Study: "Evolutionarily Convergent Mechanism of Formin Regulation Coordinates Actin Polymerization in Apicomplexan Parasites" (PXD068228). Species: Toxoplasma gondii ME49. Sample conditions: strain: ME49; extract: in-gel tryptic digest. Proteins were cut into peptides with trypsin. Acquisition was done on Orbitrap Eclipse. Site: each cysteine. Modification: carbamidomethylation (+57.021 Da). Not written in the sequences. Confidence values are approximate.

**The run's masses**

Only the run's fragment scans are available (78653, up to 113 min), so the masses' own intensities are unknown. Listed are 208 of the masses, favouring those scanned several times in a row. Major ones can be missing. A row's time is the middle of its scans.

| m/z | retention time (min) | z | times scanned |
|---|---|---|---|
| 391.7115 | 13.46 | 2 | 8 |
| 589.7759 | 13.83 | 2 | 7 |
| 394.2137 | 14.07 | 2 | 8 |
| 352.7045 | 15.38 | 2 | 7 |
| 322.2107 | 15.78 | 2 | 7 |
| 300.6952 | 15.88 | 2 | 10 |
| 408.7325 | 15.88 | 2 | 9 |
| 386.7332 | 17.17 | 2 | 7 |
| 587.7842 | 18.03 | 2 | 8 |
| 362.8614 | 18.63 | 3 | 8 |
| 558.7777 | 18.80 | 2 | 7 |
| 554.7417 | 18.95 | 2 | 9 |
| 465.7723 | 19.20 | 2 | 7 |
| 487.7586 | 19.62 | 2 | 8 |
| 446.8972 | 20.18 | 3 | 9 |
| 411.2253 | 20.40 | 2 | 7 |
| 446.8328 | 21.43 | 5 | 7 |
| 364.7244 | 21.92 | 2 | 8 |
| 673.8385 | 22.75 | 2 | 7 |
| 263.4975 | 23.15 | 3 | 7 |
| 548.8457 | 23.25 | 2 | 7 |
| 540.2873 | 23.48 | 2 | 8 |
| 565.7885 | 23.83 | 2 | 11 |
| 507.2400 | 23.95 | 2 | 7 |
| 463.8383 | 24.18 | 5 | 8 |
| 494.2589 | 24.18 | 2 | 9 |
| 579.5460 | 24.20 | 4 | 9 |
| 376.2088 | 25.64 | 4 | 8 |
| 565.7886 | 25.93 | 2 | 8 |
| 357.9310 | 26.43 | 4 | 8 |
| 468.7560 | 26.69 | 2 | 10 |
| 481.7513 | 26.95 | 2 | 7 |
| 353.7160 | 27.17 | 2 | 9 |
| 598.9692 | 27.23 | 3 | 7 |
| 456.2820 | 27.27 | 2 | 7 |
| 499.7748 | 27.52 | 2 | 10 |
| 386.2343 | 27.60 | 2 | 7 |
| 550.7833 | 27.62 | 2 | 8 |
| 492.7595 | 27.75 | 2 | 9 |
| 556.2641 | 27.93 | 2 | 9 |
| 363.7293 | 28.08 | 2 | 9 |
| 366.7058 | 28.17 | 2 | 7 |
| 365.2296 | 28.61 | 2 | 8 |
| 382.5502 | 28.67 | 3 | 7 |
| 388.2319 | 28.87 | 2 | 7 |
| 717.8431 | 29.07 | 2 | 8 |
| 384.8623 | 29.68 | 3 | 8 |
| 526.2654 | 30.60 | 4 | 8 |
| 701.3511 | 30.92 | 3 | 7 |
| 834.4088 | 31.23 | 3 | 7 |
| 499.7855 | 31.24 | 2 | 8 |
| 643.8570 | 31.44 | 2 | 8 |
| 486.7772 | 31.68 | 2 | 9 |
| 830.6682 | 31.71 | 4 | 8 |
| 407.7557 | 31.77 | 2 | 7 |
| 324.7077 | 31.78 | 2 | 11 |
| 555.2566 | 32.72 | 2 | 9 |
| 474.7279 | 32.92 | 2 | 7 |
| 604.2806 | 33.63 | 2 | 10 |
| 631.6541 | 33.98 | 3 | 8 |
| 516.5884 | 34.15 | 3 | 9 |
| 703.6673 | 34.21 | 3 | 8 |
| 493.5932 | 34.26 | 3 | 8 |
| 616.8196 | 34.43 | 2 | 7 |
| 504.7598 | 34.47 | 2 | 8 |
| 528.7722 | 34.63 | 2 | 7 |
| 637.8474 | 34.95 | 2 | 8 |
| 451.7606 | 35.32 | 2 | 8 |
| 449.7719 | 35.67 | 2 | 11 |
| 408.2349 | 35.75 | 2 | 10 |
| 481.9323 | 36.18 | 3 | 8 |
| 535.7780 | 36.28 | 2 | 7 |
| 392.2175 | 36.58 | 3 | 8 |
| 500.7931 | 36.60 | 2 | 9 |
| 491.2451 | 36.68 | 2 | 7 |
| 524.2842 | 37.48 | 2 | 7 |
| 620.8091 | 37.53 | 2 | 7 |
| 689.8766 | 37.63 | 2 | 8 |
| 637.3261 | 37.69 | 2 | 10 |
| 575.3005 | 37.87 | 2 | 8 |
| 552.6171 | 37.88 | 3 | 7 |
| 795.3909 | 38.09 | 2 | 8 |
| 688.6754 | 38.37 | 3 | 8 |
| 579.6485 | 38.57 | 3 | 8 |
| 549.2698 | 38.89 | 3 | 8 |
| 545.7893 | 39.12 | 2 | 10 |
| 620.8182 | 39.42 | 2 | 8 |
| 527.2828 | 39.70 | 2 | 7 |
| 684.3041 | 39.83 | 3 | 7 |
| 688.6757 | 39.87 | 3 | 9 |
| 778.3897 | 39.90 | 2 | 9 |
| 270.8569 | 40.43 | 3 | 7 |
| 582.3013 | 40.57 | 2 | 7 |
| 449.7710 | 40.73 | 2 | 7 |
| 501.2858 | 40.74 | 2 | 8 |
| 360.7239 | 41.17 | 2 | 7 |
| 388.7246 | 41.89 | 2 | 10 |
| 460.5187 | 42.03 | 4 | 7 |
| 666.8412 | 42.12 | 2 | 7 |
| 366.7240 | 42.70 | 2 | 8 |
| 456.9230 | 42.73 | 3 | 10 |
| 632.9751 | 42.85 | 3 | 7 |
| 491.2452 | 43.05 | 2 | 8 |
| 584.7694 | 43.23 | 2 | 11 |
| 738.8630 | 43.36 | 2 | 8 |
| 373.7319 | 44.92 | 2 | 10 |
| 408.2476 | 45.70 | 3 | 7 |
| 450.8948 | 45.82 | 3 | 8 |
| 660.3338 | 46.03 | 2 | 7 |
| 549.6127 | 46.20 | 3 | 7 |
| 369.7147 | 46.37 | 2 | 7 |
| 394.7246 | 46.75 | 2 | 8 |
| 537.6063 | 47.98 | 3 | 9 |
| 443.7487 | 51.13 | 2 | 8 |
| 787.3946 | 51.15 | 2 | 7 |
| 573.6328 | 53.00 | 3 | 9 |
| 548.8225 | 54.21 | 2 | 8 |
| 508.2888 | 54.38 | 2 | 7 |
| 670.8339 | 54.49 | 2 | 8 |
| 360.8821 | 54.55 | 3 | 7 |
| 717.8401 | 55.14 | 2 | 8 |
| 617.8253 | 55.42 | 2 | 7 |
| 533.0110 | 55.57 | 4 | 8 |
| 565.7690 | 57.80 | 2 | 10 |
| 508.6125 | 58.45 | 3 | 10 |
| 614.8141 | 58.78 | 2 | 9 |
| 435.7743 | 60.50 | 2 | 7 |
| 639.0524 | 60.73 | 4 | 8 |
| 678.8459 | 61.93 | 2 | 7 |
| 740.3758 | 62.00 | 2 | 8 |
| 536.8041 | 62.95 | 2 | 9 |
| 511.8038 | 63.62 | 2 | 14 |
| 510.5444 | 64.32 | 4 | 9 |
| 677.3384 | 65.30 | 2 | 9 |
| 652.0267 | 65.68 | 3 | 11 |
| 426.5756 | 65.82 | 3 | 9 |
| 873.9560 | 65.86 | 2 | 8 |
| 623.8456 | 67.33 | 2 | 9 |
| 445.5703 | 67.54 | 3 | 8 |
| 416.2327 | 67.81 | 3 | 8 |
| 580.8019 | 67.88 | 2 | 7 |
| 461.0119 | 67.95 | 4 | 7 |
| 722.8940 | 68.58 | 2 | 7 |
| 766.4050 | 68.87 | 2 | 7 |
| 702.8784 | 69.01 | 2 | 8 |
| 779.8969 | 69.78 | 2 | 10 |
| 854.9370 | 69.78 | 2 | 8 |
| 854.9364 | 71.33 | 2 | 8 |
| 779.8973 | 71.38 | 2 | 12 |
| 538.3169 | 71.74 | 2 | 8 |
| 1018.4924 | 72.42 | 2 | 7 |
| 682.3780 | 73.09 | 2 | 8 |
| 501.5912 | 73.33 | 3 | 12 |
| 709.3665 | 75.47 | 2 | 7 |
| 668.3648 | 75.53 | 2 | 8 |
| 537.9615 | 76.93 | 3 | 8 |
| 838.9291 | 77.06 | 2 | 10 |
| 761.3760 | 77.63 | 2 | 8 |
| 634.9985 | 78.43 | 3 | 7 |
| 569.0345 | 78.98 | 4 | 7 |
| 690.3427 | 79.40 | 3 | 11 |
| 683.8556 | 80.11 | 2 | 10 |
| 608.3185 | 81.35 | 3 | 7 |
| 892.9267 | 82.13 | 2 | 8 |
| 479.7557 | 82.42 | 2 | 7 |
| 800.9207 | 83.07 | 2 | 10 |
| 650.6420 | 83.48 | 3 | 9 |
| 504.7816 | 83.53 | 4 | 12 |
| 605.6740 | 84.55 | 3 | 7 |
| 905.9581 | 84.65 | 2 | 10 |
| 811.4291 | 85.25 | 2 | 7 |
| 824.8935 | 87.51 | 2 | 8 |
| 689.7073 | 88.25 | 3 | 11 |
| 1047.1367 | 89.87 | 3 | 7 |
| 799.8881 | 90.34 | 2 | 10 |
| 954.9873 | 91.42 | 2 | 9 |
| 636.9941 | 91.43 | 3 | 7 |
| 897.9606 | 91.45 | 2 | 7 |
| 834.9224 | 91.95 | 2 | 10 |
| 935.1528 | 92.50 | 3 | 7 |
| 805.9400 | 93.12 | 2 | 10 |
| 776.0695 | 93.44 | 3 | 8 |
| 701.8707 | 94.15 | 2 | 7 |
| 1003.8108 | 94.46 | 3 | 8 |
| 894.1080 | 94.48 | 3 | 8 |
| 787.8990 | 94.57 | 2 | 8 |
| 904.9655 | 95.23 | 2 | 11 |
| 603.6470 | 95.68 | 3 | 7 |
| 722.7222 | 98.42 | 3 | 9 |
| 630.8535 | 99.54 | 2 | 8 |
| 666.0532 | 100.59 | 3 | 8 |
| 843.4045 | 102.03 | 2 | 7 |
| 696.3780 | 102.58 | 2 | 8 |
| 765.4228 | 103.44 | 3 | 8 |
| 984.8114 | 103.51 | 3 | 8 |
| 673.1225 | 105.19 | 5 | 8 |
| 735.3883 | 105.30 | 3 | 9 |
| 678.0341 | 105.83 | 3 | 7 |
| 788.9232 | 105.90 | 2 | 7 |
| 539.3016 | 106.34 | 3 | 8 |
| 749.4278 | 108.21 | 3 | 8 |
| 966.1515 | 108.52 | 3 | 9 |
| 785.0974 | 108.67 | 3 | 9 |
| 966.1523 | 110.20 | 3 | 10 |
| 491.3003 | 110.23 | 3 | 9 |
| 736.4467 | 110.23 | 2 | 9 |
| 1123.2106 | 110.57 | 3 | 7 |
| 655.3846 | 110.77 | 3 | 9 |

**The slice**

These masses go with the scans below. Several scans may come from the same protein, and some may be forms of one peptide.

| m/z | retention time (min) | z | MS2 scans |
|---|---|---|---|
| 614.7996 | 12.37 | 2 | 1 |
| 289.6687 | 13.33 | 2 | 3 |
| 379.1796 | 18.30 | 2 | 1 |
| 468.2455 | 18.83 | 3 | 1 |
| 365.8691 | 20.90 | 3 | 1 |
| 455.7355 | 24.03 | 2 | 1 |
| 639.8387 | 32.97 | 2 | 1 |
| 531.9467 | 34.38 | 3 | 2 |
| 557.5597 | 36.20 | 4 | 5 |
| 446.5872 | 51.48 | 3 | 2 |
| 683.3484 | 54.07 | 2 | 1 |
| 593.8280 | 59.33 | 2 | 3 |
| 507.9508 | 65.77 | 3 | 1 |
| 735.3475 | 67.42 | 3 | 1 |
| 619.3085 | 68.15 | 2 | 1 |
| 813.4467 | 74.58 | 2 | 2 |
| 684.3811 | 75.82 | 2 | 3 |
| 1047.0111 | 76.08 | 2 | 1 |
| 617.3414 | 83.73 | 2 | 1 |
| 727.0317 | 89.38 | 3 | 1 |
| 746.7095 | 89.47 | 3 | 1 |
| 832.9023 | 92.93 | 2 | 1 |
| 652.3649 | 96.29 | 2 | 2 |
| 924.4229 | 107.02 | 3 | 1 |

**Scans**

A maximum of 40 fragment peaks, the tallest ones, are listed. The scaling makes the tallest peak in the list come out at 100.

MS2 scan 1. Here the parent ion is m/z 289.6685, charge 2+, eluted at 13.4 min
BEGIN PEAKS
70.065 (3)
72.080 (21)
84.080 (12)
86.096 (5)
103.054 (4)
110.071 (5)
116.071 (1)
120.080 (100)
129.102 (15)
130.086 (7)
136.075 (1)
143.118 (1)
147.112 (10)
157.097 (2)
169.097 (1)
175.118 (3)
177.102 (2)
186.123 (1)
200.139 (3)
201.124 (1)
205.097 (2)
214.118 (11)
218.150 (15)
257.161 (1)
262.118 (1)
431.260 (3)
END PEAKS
Peptide call: no reliable match

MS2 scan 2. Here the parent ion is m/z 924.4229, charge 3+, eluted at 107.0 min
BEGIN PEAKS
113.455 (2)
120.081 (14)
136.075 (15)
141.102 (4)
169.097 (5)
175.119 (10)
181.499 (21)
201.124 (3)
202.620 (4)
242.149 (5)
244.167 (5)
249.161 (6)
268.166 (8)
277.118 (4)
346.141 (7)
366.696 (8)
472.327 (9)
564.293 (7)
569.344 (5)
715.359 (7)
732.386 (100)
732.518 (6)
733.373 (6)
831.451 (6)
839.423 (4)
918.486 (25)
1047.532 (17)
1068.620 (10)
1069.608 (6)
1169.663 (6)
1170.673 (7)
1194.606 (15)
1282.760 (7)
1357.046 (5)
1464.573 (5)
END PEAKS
Peptide call: SDSNGEDLENFAGAGLFESVPAFQNR (90%)
Fragment ions:
mz,ion
175.119,y1+
564.293,y4+
732.386,y6+
366.696,y6++
831.451,y7+
918.486,y8+
1047.532,y9+
1194.606,y10+
715.359,y6-NH3+
141.102,int PA-CO
169.097,int PA
242.149,int AGL
268.166,int VPA
277.118,int FE
120.081,immonium F

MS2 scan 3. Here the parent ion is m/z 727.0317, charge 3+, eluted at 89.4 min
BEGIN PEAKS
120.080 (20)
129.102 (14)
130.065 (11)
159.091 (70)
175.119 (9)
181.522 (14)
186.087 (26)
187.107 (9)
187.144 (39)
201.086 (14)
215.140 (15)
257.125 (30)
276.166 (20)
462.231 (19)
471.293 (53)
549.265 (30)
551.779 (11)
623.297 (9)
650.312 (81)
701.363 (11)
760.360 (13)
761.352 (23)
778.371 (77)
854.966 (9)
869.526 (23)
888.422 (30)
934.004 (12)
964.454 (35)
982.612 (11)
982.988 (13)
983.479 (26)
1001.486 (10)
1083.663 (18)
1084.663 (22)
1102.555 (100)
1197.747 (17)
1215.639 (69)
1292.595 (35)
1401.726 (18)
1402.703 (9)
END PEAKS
Peptide call: TLGDRPSLFDLWQTSGETR (99%)
Fragment ions:
mz,ion
175.119,y1+
276.166,y2+
462.231,y4+
549.265,y5+
650.312,y6+
778.371,y7+
964.454,y8+
982.988,y17++
215.140,b2+
1102.555,b10+
551.779,b10++
1215.639,b11+
1401.726,b12+
701.363,b12++
760.360,y7-H2O+
761.352,y7-NH3+
187.144,a2+
120.080,immonium F
159.091,immonium W

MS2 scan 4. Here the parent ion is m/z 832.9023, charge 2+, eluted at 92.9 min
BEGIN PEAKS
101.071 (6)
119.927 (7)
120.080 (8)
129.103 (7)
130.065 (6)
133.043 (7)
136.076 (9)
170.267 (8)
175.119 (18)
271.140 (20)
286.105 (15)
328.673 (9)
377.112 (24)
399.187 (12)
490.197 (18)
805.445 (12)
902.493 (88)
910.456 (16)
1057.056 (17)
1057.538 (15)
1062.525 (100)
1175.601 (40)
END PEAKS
Peptide call: SECLICPPCLIFR (99%)
Fragment ions:
mz,ion
175.119,y1+
805.445,y6+
902.493,y7+
1062.525,y8+
1175.601,y9+
377.112,b3+
490.197,b4+
120.080,immonium F
133.043,immonium C(cam)

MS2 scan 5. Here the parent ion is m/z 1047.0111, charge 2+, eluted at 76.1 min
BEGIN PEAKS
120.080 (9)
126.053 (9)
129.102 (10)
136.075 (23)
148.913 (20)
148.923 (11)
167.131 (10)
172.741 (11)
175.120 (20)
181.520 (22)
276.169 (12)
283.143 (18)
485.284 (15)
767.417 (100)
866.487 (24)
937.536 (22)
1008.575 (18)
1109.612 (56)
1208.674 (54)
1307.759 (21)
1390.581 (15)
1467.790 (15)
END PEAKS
Peptide call: YFEDACVVTAAVPGQPNVR (99%)
Fragment ions:
mz,ion
175.120,y1+
485.284,y4+
767.417,y7+
866.487,y8+
937.536,y9+
1008.575,y10+
1109.612,y11+
1208.674,y12+
1307.759,y13+
1467.790,y14+
283.143,a2+
120.080,immonium F
136.075,immonium Y

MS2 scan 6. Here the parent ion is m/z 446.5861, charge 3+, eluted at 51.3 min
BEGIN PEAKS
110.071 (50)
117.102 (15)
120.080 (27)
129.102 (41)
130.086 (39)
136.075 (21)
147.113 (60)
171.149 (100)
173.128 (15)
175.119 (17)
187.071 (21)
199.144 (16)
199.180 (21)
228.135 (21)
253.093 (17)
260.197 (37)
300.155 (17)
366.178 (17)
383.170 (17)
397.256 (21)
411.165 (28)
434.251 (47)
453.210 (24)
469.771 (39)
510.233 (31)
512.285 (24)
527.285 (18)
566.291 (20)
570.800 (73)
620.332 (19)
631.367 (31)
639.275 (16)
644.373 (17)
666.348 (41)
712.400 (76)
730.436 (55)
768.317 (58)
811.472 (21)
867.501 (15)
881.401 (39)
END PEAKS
Peptide call: VQGELVSIDHLK (99%)
Fragment ions:
mz,ion
147.113,y1+
260.197,y2+
397.256,y3+
512.285,y4+
712.400,y6+
811.472,y7+
228.135,b2+
527.285,b5+
129.102,y1-H2O+
130.086,y1-NH3+
300.155,int GEL
366.178,int IDH
453.210,int SIDH
110.071,immonium H

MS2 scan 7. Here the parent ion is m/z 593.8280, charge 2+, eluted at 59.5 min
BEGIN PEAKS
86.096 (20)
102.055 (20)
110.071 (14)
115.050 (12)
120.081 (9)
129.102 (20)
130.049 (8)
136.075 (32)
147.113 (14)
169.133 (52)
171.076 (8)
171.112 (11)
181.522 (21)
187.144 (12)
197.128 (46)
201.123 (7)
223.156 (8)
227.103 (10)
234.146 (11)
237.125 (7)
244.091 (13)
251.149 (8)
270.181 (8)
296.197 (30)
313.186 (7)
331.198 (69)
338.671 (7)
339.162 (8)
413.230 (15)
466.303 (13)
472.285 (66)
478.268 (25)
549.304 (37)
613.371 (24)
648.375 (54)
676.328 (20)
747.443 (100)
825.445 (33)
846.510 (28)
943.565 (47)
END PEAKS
Peptide call: GGEPVVVAFPSK (99%)
Fragment ions:
mz,ion
147.113,y1+
234.146,y2+
331.198,y3+
478.268,y4+
549.304,y5+
648.375,y6+
747.443,y7+
846.510,y8+
943.565,y9+
472.285,y9++
115.050,b2+
244.091,b3+
129.102,y1-H2O+
313.186,y3-H2O+
169.133,int PV-CO
171.112,int VA
197.128,int PV
227.103,int EP
270.181,int VVA
296.197,int PVV
466.303,int PVVVA
613.371,int PVVVAF
102.055,immonium E
120.081,immonium F

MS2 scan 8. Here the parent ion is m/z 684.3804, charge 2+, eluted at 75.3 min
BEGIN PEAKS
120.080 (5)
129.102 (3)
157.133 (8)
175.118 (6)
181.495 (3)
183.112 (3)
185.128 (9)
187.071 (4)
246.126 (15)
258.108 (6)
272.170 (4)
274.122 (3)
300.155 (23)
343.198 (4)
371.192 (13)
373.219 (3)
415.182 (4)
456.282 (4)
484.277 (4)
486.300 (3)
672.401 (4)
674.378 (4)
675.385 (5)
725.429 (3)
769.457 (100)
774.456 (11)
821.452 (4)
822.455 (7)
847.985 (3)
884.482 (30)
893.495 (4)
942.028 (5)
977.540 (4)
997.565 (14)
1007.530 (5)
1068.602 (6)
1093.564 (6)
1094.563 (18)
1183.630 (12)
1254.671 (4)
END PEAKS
Peptide call: LADALDPSVLTPR (99%)
Fragment ions:
mz,ion
175.118,y1+
272.170,y2+
373.219,y3+
486.300,y4+
672.401,y6+
769.457,y7+
884.482,y8+
997.565,y9+
1068.602,y10+
1183.630,y11+
1254.671,y12+
185.128,b2+
300.155,b3+
371.192,b4+
484.277,b5+
977.540,b10-H2O+
157.133,a2+
343.198,a4+
456.282,a5+
187.071,int AD
258.108,int ADA
415.182,int DALD

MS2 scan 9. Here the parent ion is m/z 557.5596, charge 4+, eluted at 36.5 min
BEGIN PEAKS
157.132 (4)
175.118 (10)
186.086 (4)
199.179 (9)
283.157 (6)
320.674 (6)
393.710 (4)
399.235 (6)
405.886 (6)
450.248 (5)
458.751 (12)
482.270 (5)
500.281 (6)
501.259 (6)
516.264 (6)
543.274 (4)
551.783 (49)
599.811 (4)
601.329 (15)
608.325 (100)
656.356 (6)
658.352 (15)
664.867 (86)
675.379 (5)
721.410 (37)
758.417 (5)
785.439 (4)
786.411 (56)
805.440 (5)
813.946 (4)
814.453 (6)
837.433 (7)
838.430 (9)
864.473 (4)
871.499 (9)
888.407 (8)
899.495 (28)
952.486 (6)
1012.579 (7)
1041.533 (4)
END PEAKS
Peptide call: unknown

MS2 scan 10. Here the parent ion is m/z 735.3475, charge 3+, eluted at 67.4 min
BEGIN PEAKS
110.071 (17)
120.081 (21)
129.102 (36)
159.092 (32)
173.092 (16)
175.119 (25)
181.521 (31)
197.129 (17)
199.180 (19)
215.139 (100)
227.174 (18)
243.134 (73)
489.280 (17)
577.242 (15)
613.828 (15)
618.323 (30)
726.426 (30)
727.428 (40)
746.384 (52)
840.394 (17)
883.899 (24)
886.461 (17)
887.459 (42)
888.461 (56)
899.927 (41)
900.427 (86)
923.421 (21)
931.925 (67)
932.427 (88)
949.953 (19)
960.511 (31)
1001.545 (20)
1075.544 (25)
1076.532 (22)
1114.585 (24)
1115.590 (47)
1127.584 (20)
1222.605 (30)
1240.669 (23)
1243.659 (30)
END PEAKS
Peptide call: EIVPSM(+15.99)DGHFDTIQELNSR (99%)
Fragment ions:
mz,ion
175.119,y1+
489.280,y4+
618.323,y5+
746.384,y6+
960.511,y8+
1075.544,y9+
1222.605,y10+
931.925,y16++
243.134,b2+
899.927,y16-CH4SO++
923.421,y16-NH3++
215.139,a2+
110.071,immonium H
120.081,immonium F
900.427,y16-CH4SO++ isotope
932.427,y16++ isotope

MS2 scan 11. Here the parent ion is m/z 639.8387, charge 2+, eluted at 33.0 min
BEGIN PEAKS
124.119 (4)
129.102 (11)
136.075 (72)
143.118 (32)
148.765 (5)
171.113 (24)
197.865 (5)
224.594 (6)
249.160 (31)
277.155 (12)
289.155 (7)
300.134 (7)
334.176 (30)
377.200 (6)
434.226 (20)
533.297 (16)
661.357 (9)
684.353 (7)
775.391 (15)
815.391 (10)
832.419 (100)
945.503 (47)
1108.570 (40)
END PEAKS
Peptide call: AVYLGNQVGTEK (99%)
Fragment ions:
mz,ion
377.200,y3+
434.226,y4+
533.297,y5+
661.357,y6+
775.391,y7+
832.419,y8+
945.503,y9+
1108.570,y10+
171.113,b2+
334.176,b3+
129.102,y1-H2O+
815.391,y8-NH3+
143.118,a2+
249.160,int YL-CO
277.155,int YL
136.075,immonium Y

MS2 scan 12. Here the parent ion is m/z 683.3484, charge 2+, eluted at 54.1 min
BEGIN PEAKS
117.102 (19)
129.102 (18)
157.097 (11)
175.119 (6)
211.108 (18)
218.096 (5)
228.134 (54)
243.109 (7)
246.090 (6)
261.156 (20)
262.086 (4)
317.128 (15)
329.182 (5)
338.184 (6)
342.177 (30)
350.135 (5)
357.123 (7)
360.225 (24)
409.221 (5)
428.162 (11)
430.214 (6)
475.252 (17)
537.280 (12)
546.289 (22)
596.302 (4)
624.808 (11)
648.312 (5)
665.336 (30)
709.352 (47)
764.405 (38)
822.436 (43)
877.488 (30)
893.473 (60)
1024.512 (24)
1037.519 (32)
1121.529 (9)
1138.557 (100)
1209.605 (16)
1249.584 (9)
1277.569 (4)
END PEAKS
Peptide call: GVATCLVQQAYR (99%)
Fragment ions:
mz,ion
175.119,y1+
338.184,y2+
409.221,y3+
537.280,y4+
665.336,y5+
764.405,y6+
877.488,y7+
1037.519,y8+
1138.557,y9+
1209.605,y10+
157.097,b2+
228.134,b3+
329.182,b4+
648.312,y5-NH3+
596.302,y10-H2O++
129.102,a2+
262.086,int TC

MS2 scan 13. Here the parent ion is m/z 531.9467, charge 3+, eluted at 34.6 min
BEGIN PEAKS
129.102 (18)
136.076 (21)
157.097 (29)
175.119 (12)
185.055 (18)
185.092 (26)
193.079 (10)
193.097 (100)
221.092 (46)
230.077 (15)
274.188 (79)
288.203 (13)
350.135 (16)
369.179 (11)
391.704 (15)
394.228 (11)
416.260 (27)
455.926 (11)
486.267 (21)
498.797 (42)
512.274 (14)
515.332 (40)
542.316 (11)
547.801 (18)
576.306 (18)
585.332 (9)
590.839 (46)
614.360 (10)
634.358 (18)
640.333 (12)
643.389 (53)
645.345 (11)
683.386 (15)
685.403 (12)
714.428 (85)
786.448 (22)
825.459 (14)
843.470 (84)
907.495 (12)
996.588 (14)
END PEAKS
Peptide call: DNPSPSPITAKPDVR (99%)
Fragment ions:
mz,ion
175.119,y1+
274.188,y2+
486.267,y4+
614.360,y5+
685.403,y6+
786.448,y7+
996.588,y9+
498.797,y9++
542.316,y10++
590.839,y11++
634.358,y12++
230.077,b2+
369.179,int PSPS
Likely interfering peptide: GYEAQVQLR (2+, m/z 532.28): b2+ 221.092, y2+ 288.203, b3+ 350.135, y3+ 416.260, y4+ 515.332, y5+ 643.389, y6+ 714.428, y7+ 843.470

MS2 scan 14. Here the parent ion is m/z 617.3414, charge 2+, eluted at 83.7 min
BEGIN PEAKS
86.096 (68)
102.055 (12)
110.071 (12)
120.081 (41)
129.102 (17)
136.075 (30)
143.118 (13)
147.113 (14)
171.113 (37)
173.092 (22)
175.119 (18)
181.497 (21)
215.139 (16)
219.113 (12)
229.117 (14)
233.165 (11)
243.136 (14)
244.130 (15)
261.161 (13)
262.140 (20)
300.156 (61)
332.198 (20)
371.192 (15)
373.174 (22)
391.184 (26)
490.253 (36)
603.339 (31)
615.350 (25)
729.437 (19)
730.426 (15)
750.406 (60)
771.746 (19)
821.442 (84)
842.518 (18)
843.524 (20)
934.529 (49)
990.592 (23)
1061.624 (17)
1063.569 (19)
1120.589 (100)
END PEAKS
Peptide call: IGELAFLVEDK (99%)
Fragment ions:
mz,ion
147.113,y1+
262.140,y2+
391.184,y3+
490.253,y4+
603.339,y5+
750.406,y6+
821.442,y7+
934.529,y8+
1063.569,y9+
1120.589,y10+
171.113,b2+
300.156,b3+
129.102,y1-H2O+
244.130,y2-H2O+
373.174,y3-H2O+
143.118,a2+
215.139,int EL-CO
219.113,int AF
229.117,int VE
233.165,int FL-CO
243.136,int EL
261.161,int FL
332.198,int LAF
371.192,int GELA
86.096,immonium L/I
102.055,immonium E
120.081,immonium F

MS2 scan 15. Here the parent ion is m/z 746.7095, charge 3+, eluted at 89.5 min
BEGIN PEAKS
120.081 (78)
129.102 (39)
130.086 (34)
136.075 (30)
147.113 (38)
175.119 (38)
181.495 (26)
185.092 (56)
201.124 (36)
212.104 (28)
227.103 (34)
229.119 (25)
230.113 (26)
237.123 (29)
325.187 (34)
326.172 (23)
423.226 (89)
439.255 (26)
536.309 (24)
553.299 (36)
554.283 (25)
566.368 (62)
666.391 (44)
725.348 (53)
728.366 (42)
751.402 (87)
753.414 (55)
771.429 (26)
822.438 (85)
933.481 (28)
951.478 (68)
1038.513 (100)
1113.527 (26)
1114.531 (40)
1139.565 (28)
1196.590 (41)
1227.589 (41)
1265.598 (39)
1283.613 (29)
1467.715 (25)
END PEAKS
Peptide call: QTLLDLSPSSGTSEASQIFEK (99%)
Fragment ions:
mz,ion
147.113,y1+
423.226,y3+
536.309,y4+
751.402,y6+
822.438,y7+
951.478,y8+
1038.513,y9+
1139.565,y10+
1196.590,y11+
1283.613,y12+
1467.715,y14+
230.113,b2+
771.429,b7+
129.102,y1-H2O+
130.086,y1-NH3+
933.481,y8-H2O+
1265.598,y12-H2O+
725.348,y14-H2O++
212.104,b2-H2O+
325.187,b3-H2O+
326.172,b3-NH3+
439.255,b4-NH3+
553.299,b5-H2O+
554.283,b5-NH3+
666.391,b6-H2O+
753.414,b7-H2O+
185.092,int SP
201.124,int LS
229.119,int LD
120.081,immonium F

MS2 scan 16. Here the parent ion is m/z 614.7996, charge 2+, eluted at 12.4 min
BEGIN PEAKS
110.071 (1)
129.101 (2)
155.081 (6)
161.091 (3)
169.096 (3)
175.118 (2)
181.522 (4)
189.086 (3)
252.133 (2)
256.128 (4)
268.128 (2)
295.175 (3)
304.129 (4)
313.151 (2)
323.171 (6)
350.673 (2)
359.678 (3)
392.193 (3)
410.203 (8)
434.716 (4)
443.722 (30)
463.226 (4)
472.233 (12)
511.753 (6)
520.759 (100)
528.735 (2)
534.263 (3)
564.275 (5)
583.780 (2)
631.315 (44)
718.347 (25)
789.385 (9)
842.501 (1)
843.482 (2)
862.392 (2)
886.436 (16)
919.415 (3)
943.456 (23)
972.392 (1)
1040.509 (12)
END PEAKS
Peptide call: TSPGPASPASGSGR (99%)
Fragment ions:
mz,ion
175.118,y1+
463.226,y5+
534.263,y6+
631.315,y7+
718.347,y8+
359.678,y8++
789.385,y9+
886.436,y10+
443.722,y10++
943.456,y11+
472.233,y11++
1040.509,y12+
520.759,y12++
564.275,y13++
189.086,b2+
350.673,y8-H2O++
434.716,y10-H2O++
511.753,y12-H2O++
268.128,b3-H2O+
161.091,a2+
155.081,int PG
169.096,int PA
252.133,int PGP
256.128,int PAS
313.151,int GPAS
323.171,int PGPA
410.203,int PGPAS

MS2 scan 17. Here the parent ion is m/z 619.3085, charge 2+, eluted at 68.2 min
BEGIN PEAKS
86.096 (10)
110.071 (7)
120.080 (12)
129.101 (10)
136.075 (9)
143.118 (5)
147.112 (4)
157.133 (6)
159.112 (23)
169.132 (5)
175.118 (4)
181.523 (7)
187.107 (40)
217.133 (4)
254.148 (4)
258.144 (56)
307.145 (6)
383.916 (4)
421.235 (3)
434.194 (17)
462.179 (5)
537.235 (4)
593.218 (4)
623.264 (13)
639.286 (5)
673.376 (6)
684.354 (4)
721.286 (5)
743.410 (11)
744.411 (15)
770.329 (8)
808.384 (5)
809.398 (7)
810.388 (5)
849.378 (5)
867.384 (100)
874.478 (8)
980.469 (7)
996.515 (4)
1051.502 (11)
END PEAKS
Peptide call: SVALPFGCMQK (99%)
Fragment ions:
mz,ion
147.112,y1+
623.264,y5+
770.329,y6+
867.384,y7+
434.194,y7++
980.469,y8+
1051.502,y9+
187.107,b2+
258.144,b3+
129.101,y1-H2O+
159.112,a2+
462.179,int PFGC
593.218,int PFGCM
86.096,immonium L/I
120.080,immonium F

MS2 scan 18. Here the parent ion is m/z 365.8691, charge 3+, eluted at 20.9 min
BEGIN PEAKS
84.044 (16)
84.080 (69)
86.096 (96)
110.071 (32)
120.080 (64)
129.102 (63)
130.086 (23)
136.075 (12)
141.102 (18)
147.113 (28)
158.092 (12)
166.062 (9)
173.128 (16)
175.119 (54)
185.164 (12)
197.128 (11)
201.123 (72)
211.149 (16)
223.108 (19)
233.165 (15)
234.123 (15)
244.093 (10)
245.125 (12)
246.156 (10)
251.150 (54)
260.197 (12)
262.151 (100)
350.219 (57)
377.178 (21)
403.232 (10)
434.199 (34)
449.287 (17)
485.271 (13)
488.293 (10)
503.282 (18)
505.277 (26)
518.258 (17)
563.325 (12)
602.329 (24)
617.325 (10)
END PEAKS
Peptide call: LHVVNVGDSR (99%)
Fragment ions:
mz,ion
175.119,y1+
262.151,y2+
377.178,y3+
434.199,y4+
251.150,b2+
350.219,b3+
449.287,b4+
563.325,b5+
158.092,y1-NH3+
245.125,y2-NH3+
86.096,immonium L/I
110.071,immonium H

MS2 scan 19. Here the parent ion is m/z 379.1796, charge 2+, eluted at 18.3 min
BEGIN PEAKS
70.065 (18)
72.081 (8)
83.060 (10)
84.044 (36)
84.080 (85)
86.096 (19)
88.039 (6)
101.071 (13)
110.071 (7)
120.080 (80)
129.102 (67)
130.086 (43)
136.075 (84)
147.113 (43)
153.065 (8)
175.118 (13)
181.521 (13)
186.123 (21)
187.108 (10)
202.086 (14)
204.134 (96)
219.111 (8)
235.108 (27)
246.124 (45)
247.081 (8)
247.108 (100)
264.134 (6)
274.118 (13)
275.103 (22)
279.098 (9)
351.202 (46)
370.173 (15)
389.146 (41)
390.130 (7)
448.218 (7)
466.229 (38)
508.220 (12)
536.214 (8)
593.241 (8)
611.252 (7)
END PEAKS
Peptide call: SFGDFGK (99%)
Fragment ions:
mz,ion
147.113,y1+
204.134,y2+
351.202,y3+
466.229,y4+
235.108,b2+
611.252,b6+
129.102,y1-H2O+
130.086,y1-NH3+
186.123,y2-H2O+
187.108,y2-NH3+
448.218,y4-H2O+
274.118,b3-H2O+
389.146,b4-H2O+
536.214,b5-H2O+
264.134,a3+
370.173,precursor-H2O++
84.080,immonium K-NH3
88.039,immonium D
120.080,immonium F

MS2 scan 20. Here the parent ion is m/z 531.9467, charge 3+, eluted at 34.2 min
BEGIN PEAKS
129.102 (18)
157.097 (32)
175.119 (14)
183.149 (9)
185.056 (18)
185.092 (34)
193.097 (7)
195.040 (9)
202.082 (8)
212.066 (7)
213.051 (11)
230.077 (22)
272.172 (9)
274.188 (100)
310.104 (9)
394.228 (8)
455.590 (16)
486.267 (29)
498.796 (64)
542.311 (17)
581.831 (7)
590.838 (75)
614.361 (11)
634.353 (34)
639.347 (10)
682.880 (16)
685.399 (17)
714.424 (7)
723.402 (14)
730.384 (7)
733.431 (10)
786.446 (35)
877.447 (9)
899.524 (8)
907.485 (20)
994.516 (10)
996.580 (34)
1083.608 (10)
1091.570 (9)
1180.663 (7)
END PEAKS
Same precursor as scan 13 and at about the same time. Recurring here: scan 13's y5+, y6+, y7+, y9+, y9++, y10++, y11++ and y12++.
Peptide call: DNPSPSPITAKPDVR (99%)
Fragment ions:
mz,ion
175.119,y1+
274.188,y2+
486.267,y4+
614.361,y5+
685.399,y6+
786.446,y7+
899.524,y8+
996.580,y9+
498.796,y9++
1083.608,y10+
542.311,y10++
1180.663,y11+
590.838,y11++
634.353,y12++
682.880,y13++
455.590,y13+++
230.077,b2+
581.831,y11-H2O++
212.066,b2-H2O+
213.051,b2-NH3+
310.104,b3-NH3+
202.082,a2+
157.097,int PS-CO
185.092,int PS

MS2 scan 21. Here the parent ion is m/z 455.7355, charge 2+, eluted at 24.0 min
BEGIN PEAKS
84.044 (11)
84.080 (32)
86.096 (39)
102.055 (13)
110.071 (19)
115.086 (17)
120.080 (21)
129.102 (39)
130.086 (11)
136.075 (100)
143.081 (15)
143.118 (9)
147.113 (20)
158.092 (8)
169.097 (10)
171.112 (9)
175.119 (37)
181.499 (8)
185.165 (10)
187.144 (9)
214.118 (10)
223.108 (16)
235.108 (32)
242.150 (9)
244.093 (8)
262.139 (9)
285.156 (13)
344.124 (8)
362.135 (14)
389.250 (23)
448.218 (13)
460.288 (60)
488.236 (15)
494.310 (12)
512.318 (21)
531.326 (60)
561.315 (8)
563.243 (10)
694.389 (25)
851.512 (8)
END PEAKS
Peptide call: ESYAALTR (99%)
Fragment ions:
mz,ion
175.119,y1+
389.250,y3+
460.288,y4+
531.326,y5+
694.389,y6+
158.092,y1-NH3+
362.135,b3-H2O+
102.055,a1+
115.086,int AA-CO
143.081,int AA
235.108,int YA
84.044,immonium E-H2O
86.096,immonium L/I
136.075,immonium Y

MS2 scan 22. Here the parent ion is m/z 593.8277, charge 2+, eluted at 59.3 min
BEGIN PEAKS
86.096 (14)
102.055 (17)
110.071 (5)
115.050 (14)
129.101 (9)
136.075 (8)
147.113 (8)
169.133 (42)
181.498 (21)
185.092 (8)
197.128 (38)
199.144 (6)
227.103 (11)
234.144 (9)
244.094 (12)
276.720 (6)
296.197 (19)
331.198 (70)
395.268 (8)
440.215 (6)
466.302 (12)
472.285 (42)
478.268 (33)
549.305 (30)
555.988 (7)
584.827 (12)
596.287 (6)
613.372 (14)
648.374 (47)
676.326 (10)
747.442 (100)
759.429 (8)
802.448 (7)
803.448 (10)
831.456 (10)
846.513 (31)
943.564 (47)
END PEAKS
The same precursor as scan 7 and at about the same time. The peaks in common include scan 7's y3+, y4+, y5+, y6+, y7+, y8+, y9+ and y9++.
Peptide call: GGEPVVVAFPSK (99%)
Fragment ions:
mz,ion
147.113,y1+
234.144,y2+
331.198,y3+
478.268,y4+
549.305,y5+
648.374,y6+
747.442,y7+
846.513,y8+
943.564,y9+
472.285,y9++
115.050,b2+
244.094,b3+
440.215,b5+
129.101,y1-H2O+
584.827,precursor-H2O++
169.133,int PV-CO
185.092,int PS
197.128,int PV
199.144,int VV
227.103,int EP
296.197,int PVV
395.268,int PVVV
466.302,int PVVVA
613.372,int PVVVAF
102.055,immonium E

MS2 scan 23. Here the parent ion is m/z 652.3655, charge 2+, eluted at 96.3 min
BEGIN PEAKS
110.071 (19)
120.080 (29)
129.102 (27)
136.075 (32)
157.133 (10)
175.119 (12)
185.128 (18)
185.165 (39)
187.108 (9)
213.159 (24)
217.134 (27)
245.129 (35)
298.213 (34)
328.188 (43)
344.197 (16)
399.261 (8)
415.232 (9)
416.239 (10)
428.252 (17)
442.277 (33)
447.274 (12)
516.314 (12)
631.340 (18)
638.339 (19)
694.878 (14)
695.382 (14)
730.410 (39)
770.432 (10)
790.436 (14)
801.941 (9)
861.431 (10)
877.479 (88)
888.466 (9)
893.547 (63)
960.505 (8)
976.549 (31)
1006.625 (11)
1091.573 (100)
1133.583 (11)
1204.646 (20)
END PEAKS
Peptide call: VLDVFVDEVLR (99%)
Fragment ions:
mz,ion
175.119,y1+
516.314,y4+
631.340,y5+
730.410,y6+
877.479,y7+
976.549,y8+
1091.573,y9+
1204.646,y10+
213.159,b2+
328.188,b3+
185.165,a2+
120.080,immonium F

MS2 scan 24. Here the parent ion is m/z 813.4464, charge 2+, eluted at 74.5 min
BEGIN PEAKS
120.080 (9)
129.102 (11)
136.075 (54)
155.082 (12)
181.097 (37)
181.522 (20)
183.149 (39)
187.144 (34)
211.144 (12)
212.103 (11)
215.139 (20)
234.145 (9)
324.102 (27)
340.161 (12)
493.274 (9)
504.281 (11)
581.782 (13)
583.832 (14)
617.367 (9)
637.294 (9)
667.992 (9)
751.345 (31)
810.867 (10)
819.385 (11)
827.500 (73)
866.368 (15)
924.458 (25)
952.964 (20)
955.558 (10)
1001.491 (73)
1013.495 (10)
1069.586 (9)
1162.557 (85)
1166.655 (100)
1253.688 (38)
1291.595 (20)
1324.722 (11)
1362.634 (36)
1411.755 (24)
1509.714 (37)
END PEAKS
Peptide call: TLSASPNQPLLSELR (99%)
Fragment ions:
mz,ion
504.281,y4+
617.367,y5+
827.500,y7+
955.558,y8+
1166.655,y10+
583.832,y10++
1253.688,y11+
1324.722,y12+
1411.755,y13+
215.139,b2+
187.144,a2+
340.161,int PNQ
Likely interfering peptide: YCNPGPLQFAEPAKDYYYSR (3+, m/z 813.71): b2+ 324.102, y5+ 751.345, y6+ 866.368, y9+ 1162.557, y10+ 1291.595, y11+ 1362.634

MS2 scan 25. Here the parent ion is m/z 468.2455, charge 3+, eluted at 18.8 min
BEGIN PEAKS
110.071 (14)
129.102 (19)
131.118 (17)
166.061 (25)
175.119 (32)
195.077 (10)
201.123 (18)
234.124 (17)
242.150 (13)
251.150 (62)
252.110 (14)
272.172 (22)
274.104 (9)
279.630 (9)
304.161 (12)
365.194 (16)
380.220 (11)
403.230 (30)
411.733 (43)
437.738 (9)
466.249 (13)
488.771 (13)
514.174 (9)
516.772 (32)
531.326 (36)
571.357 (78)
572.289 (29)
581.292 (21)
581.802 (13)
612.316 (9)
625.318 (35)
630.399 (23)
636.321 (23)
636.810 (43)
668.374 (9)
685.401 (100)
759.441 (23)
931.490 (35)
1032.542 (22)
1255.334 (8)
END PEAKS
Peptide call: IQETGDEVKVER (99%)
Fragment ions:
mz,ion
175.119,y1+
304.161,y2+
403.230,y3+
531.326,y4+
630.399,y5+
759.441,y6+
380.220,y6++
437.738,y7++
931.490,y8+
466.249,y8++
1032.542,y9+
516.772,y9++
581.292,y10++
242.150,b2+
572.289,y10-H2O++
636.321,y11-H2O++
636.810,y11-NH3++
274.104,int TGD

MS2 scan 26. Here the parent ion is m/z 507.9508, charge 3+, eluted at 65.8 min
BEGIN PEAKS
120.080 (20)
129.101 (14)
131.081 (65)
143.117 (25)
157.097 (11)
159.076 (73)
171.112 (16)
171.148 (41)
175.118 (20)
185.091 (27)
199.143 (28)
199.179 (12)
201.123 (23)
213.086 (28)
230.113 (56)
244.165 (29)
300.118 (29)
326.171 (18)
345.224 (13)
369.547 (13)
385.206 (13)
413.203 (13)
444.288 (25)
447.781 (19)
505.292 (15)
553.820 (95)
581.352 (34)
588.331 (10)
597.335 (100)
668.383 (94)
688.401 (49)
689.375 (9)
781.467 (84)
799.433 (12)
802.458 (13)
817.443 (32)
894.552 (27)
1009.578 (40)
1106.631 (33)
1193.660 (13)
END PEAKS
Peptide call: SAAVSPDILSHVAVR (99%)
Fragment ions:
mz,ion
175.118,y1+
345.224,y3+
444.288,y4+
581.352,y5+
668.383,y6+
781.467,y7+
894.552,y8+
447.781,y8++
1009.578,y9+
505.292,y9++
1106.631,y10+
553.820,y10++
1193.660,y11+
597.335,y11++
159.076,b2+
230.113,b3+
588.331,y11-H2O++
131.081,a2+
143.117,int AV-CO
157.097,int SP-CO
171.112,int AV
185.091,int SP
201.123,int LS
213.086,int PD
300.118,int SPD
326.171,int PDI
413.203,int SPDI

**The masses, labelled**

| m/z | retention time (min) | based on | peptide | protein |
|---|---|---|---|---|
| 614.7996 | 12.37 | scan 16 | TSPGPASPASGSGR | Uncharacterized protein (S8FCQ3) |
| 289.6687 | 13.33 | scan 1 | not assigned | - |
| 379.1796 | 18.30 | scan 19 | SFGDFGK | Protein phosphatase 2C domain-containing protein (S8GES5) |
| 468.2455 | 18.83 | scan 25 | IQETGDEVKVER | Protein phosphatase 2C domain-containing protein (S8GES5) |
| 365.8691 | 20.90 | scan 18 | LHVVNVGDSR | Protein phosphatase 2C domain-containing protein (S8GES5) |
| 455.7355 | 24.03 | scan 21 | ESYAALTR | Protein phosphatase 2C domain-containing protein (S8GES5) |
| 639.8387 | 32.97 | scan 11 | AVYLGNQVGTEK | Alpha-glucan water dikinase 1, putative (S8G4I1) |
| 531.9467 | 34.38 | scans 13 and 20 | DNPSPSPITAKPDVR | Protein phosphatase 2C domain-containing protein (S8GES5) |
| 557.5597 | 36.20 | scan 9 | not assigned | - |
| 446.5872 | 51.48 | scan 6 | VQGELVSIDHLK | Alpha-glucan water dikinase 1, putative (S8G4I1) |
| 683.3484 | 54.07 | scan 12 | GVATCLVQQAYR | Protein phosphatase 2C domain-containing protein (S8GES5) |
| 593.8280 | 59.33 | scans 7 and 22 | GGEPVVVAFPSK | Alpha-glucan water dikinase 1, putative (S8G4I1) |
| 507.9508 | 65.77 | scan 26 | SAAVSPDILSHVAVR | Alpha-glucan water dikinase 1, putative (S8G4I1) |
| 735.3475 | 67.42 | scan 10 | EIVPSM(+15.99)DGHFDTIQELNSR | Protein phosphatase 2C domain-containing protein (S8GES5) |
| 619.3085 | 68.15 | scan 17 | SVALPFGCMQK | Alpha-glucan water dikinase 1, putative (S8G4I1) |
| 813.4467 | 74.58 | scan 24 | TLSASPNQPLLSELR | Alpha-glucan water dikinase 1, putative (S8G4I1) |
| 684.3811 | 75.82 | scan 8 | LADALDPSVLTPR | Alpha-glucan water dikinase 1, putative (S8G4I1) |
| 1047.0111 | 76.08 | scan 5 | YFEDACVVTAAVPGQPNVR | Protein phosphatase 2C domain-containing protein (S8GES5) |
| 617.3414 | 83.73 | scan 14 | IGELAFLVEDK | Alpha-glucan water dikinase 1, putative (S8G4I1) |
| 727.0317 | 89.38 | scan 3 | TLGDRPSLFDLWQTSGETR | Alpha-glucan water dikinase 1, putative (S8G4I1) |
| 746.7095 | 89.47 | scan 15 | QTLLDLSPSSGTSEASQIFEK | Alpha-glucan water dikinase 1, putative (S8G4I1) |
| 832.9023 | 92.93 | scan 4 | SECLICPPCLIFR | Alpha-glucan water dikinase 1, putative (S8G4I1) |
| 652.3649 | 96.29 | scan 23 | VLDVFVDEVLR | Alpha-glucan water dikinase 1, putative (S8G4I1) |
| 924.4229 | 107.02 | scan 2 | SDSNGEDLENFAGAGLFESVPAFQNR | Alpha-glucan water dikinase 1, putative (S8G4I1) |

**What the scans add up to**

- Scans 2, 3, 4, 6, 7, 8, 11, 14, 15, 17, 22, 23, 24 and 26: 13 peptides of Alpha-glucan water dikinase 1, putative (TGME49_214260, S8G4I1). These scans cover residues 1126-1137, 1139-1149, 1185-1196, 1231-1245, 1394-1453, 1496-1514, 1604-1654 and 1679-1689 of its 1715 residues.
- Scans 5, 10, 12, 13, 18, 19, 20, 21 and 25: 8 peptides of Protein phosphatase 2C domain-containing protein (TGME49_201520, S8GES5). These scans cover residues 73-91, 137-155, 176-185, 192-199, 212-223, 236-242, 244-258 and 301-312 of its 373 residues.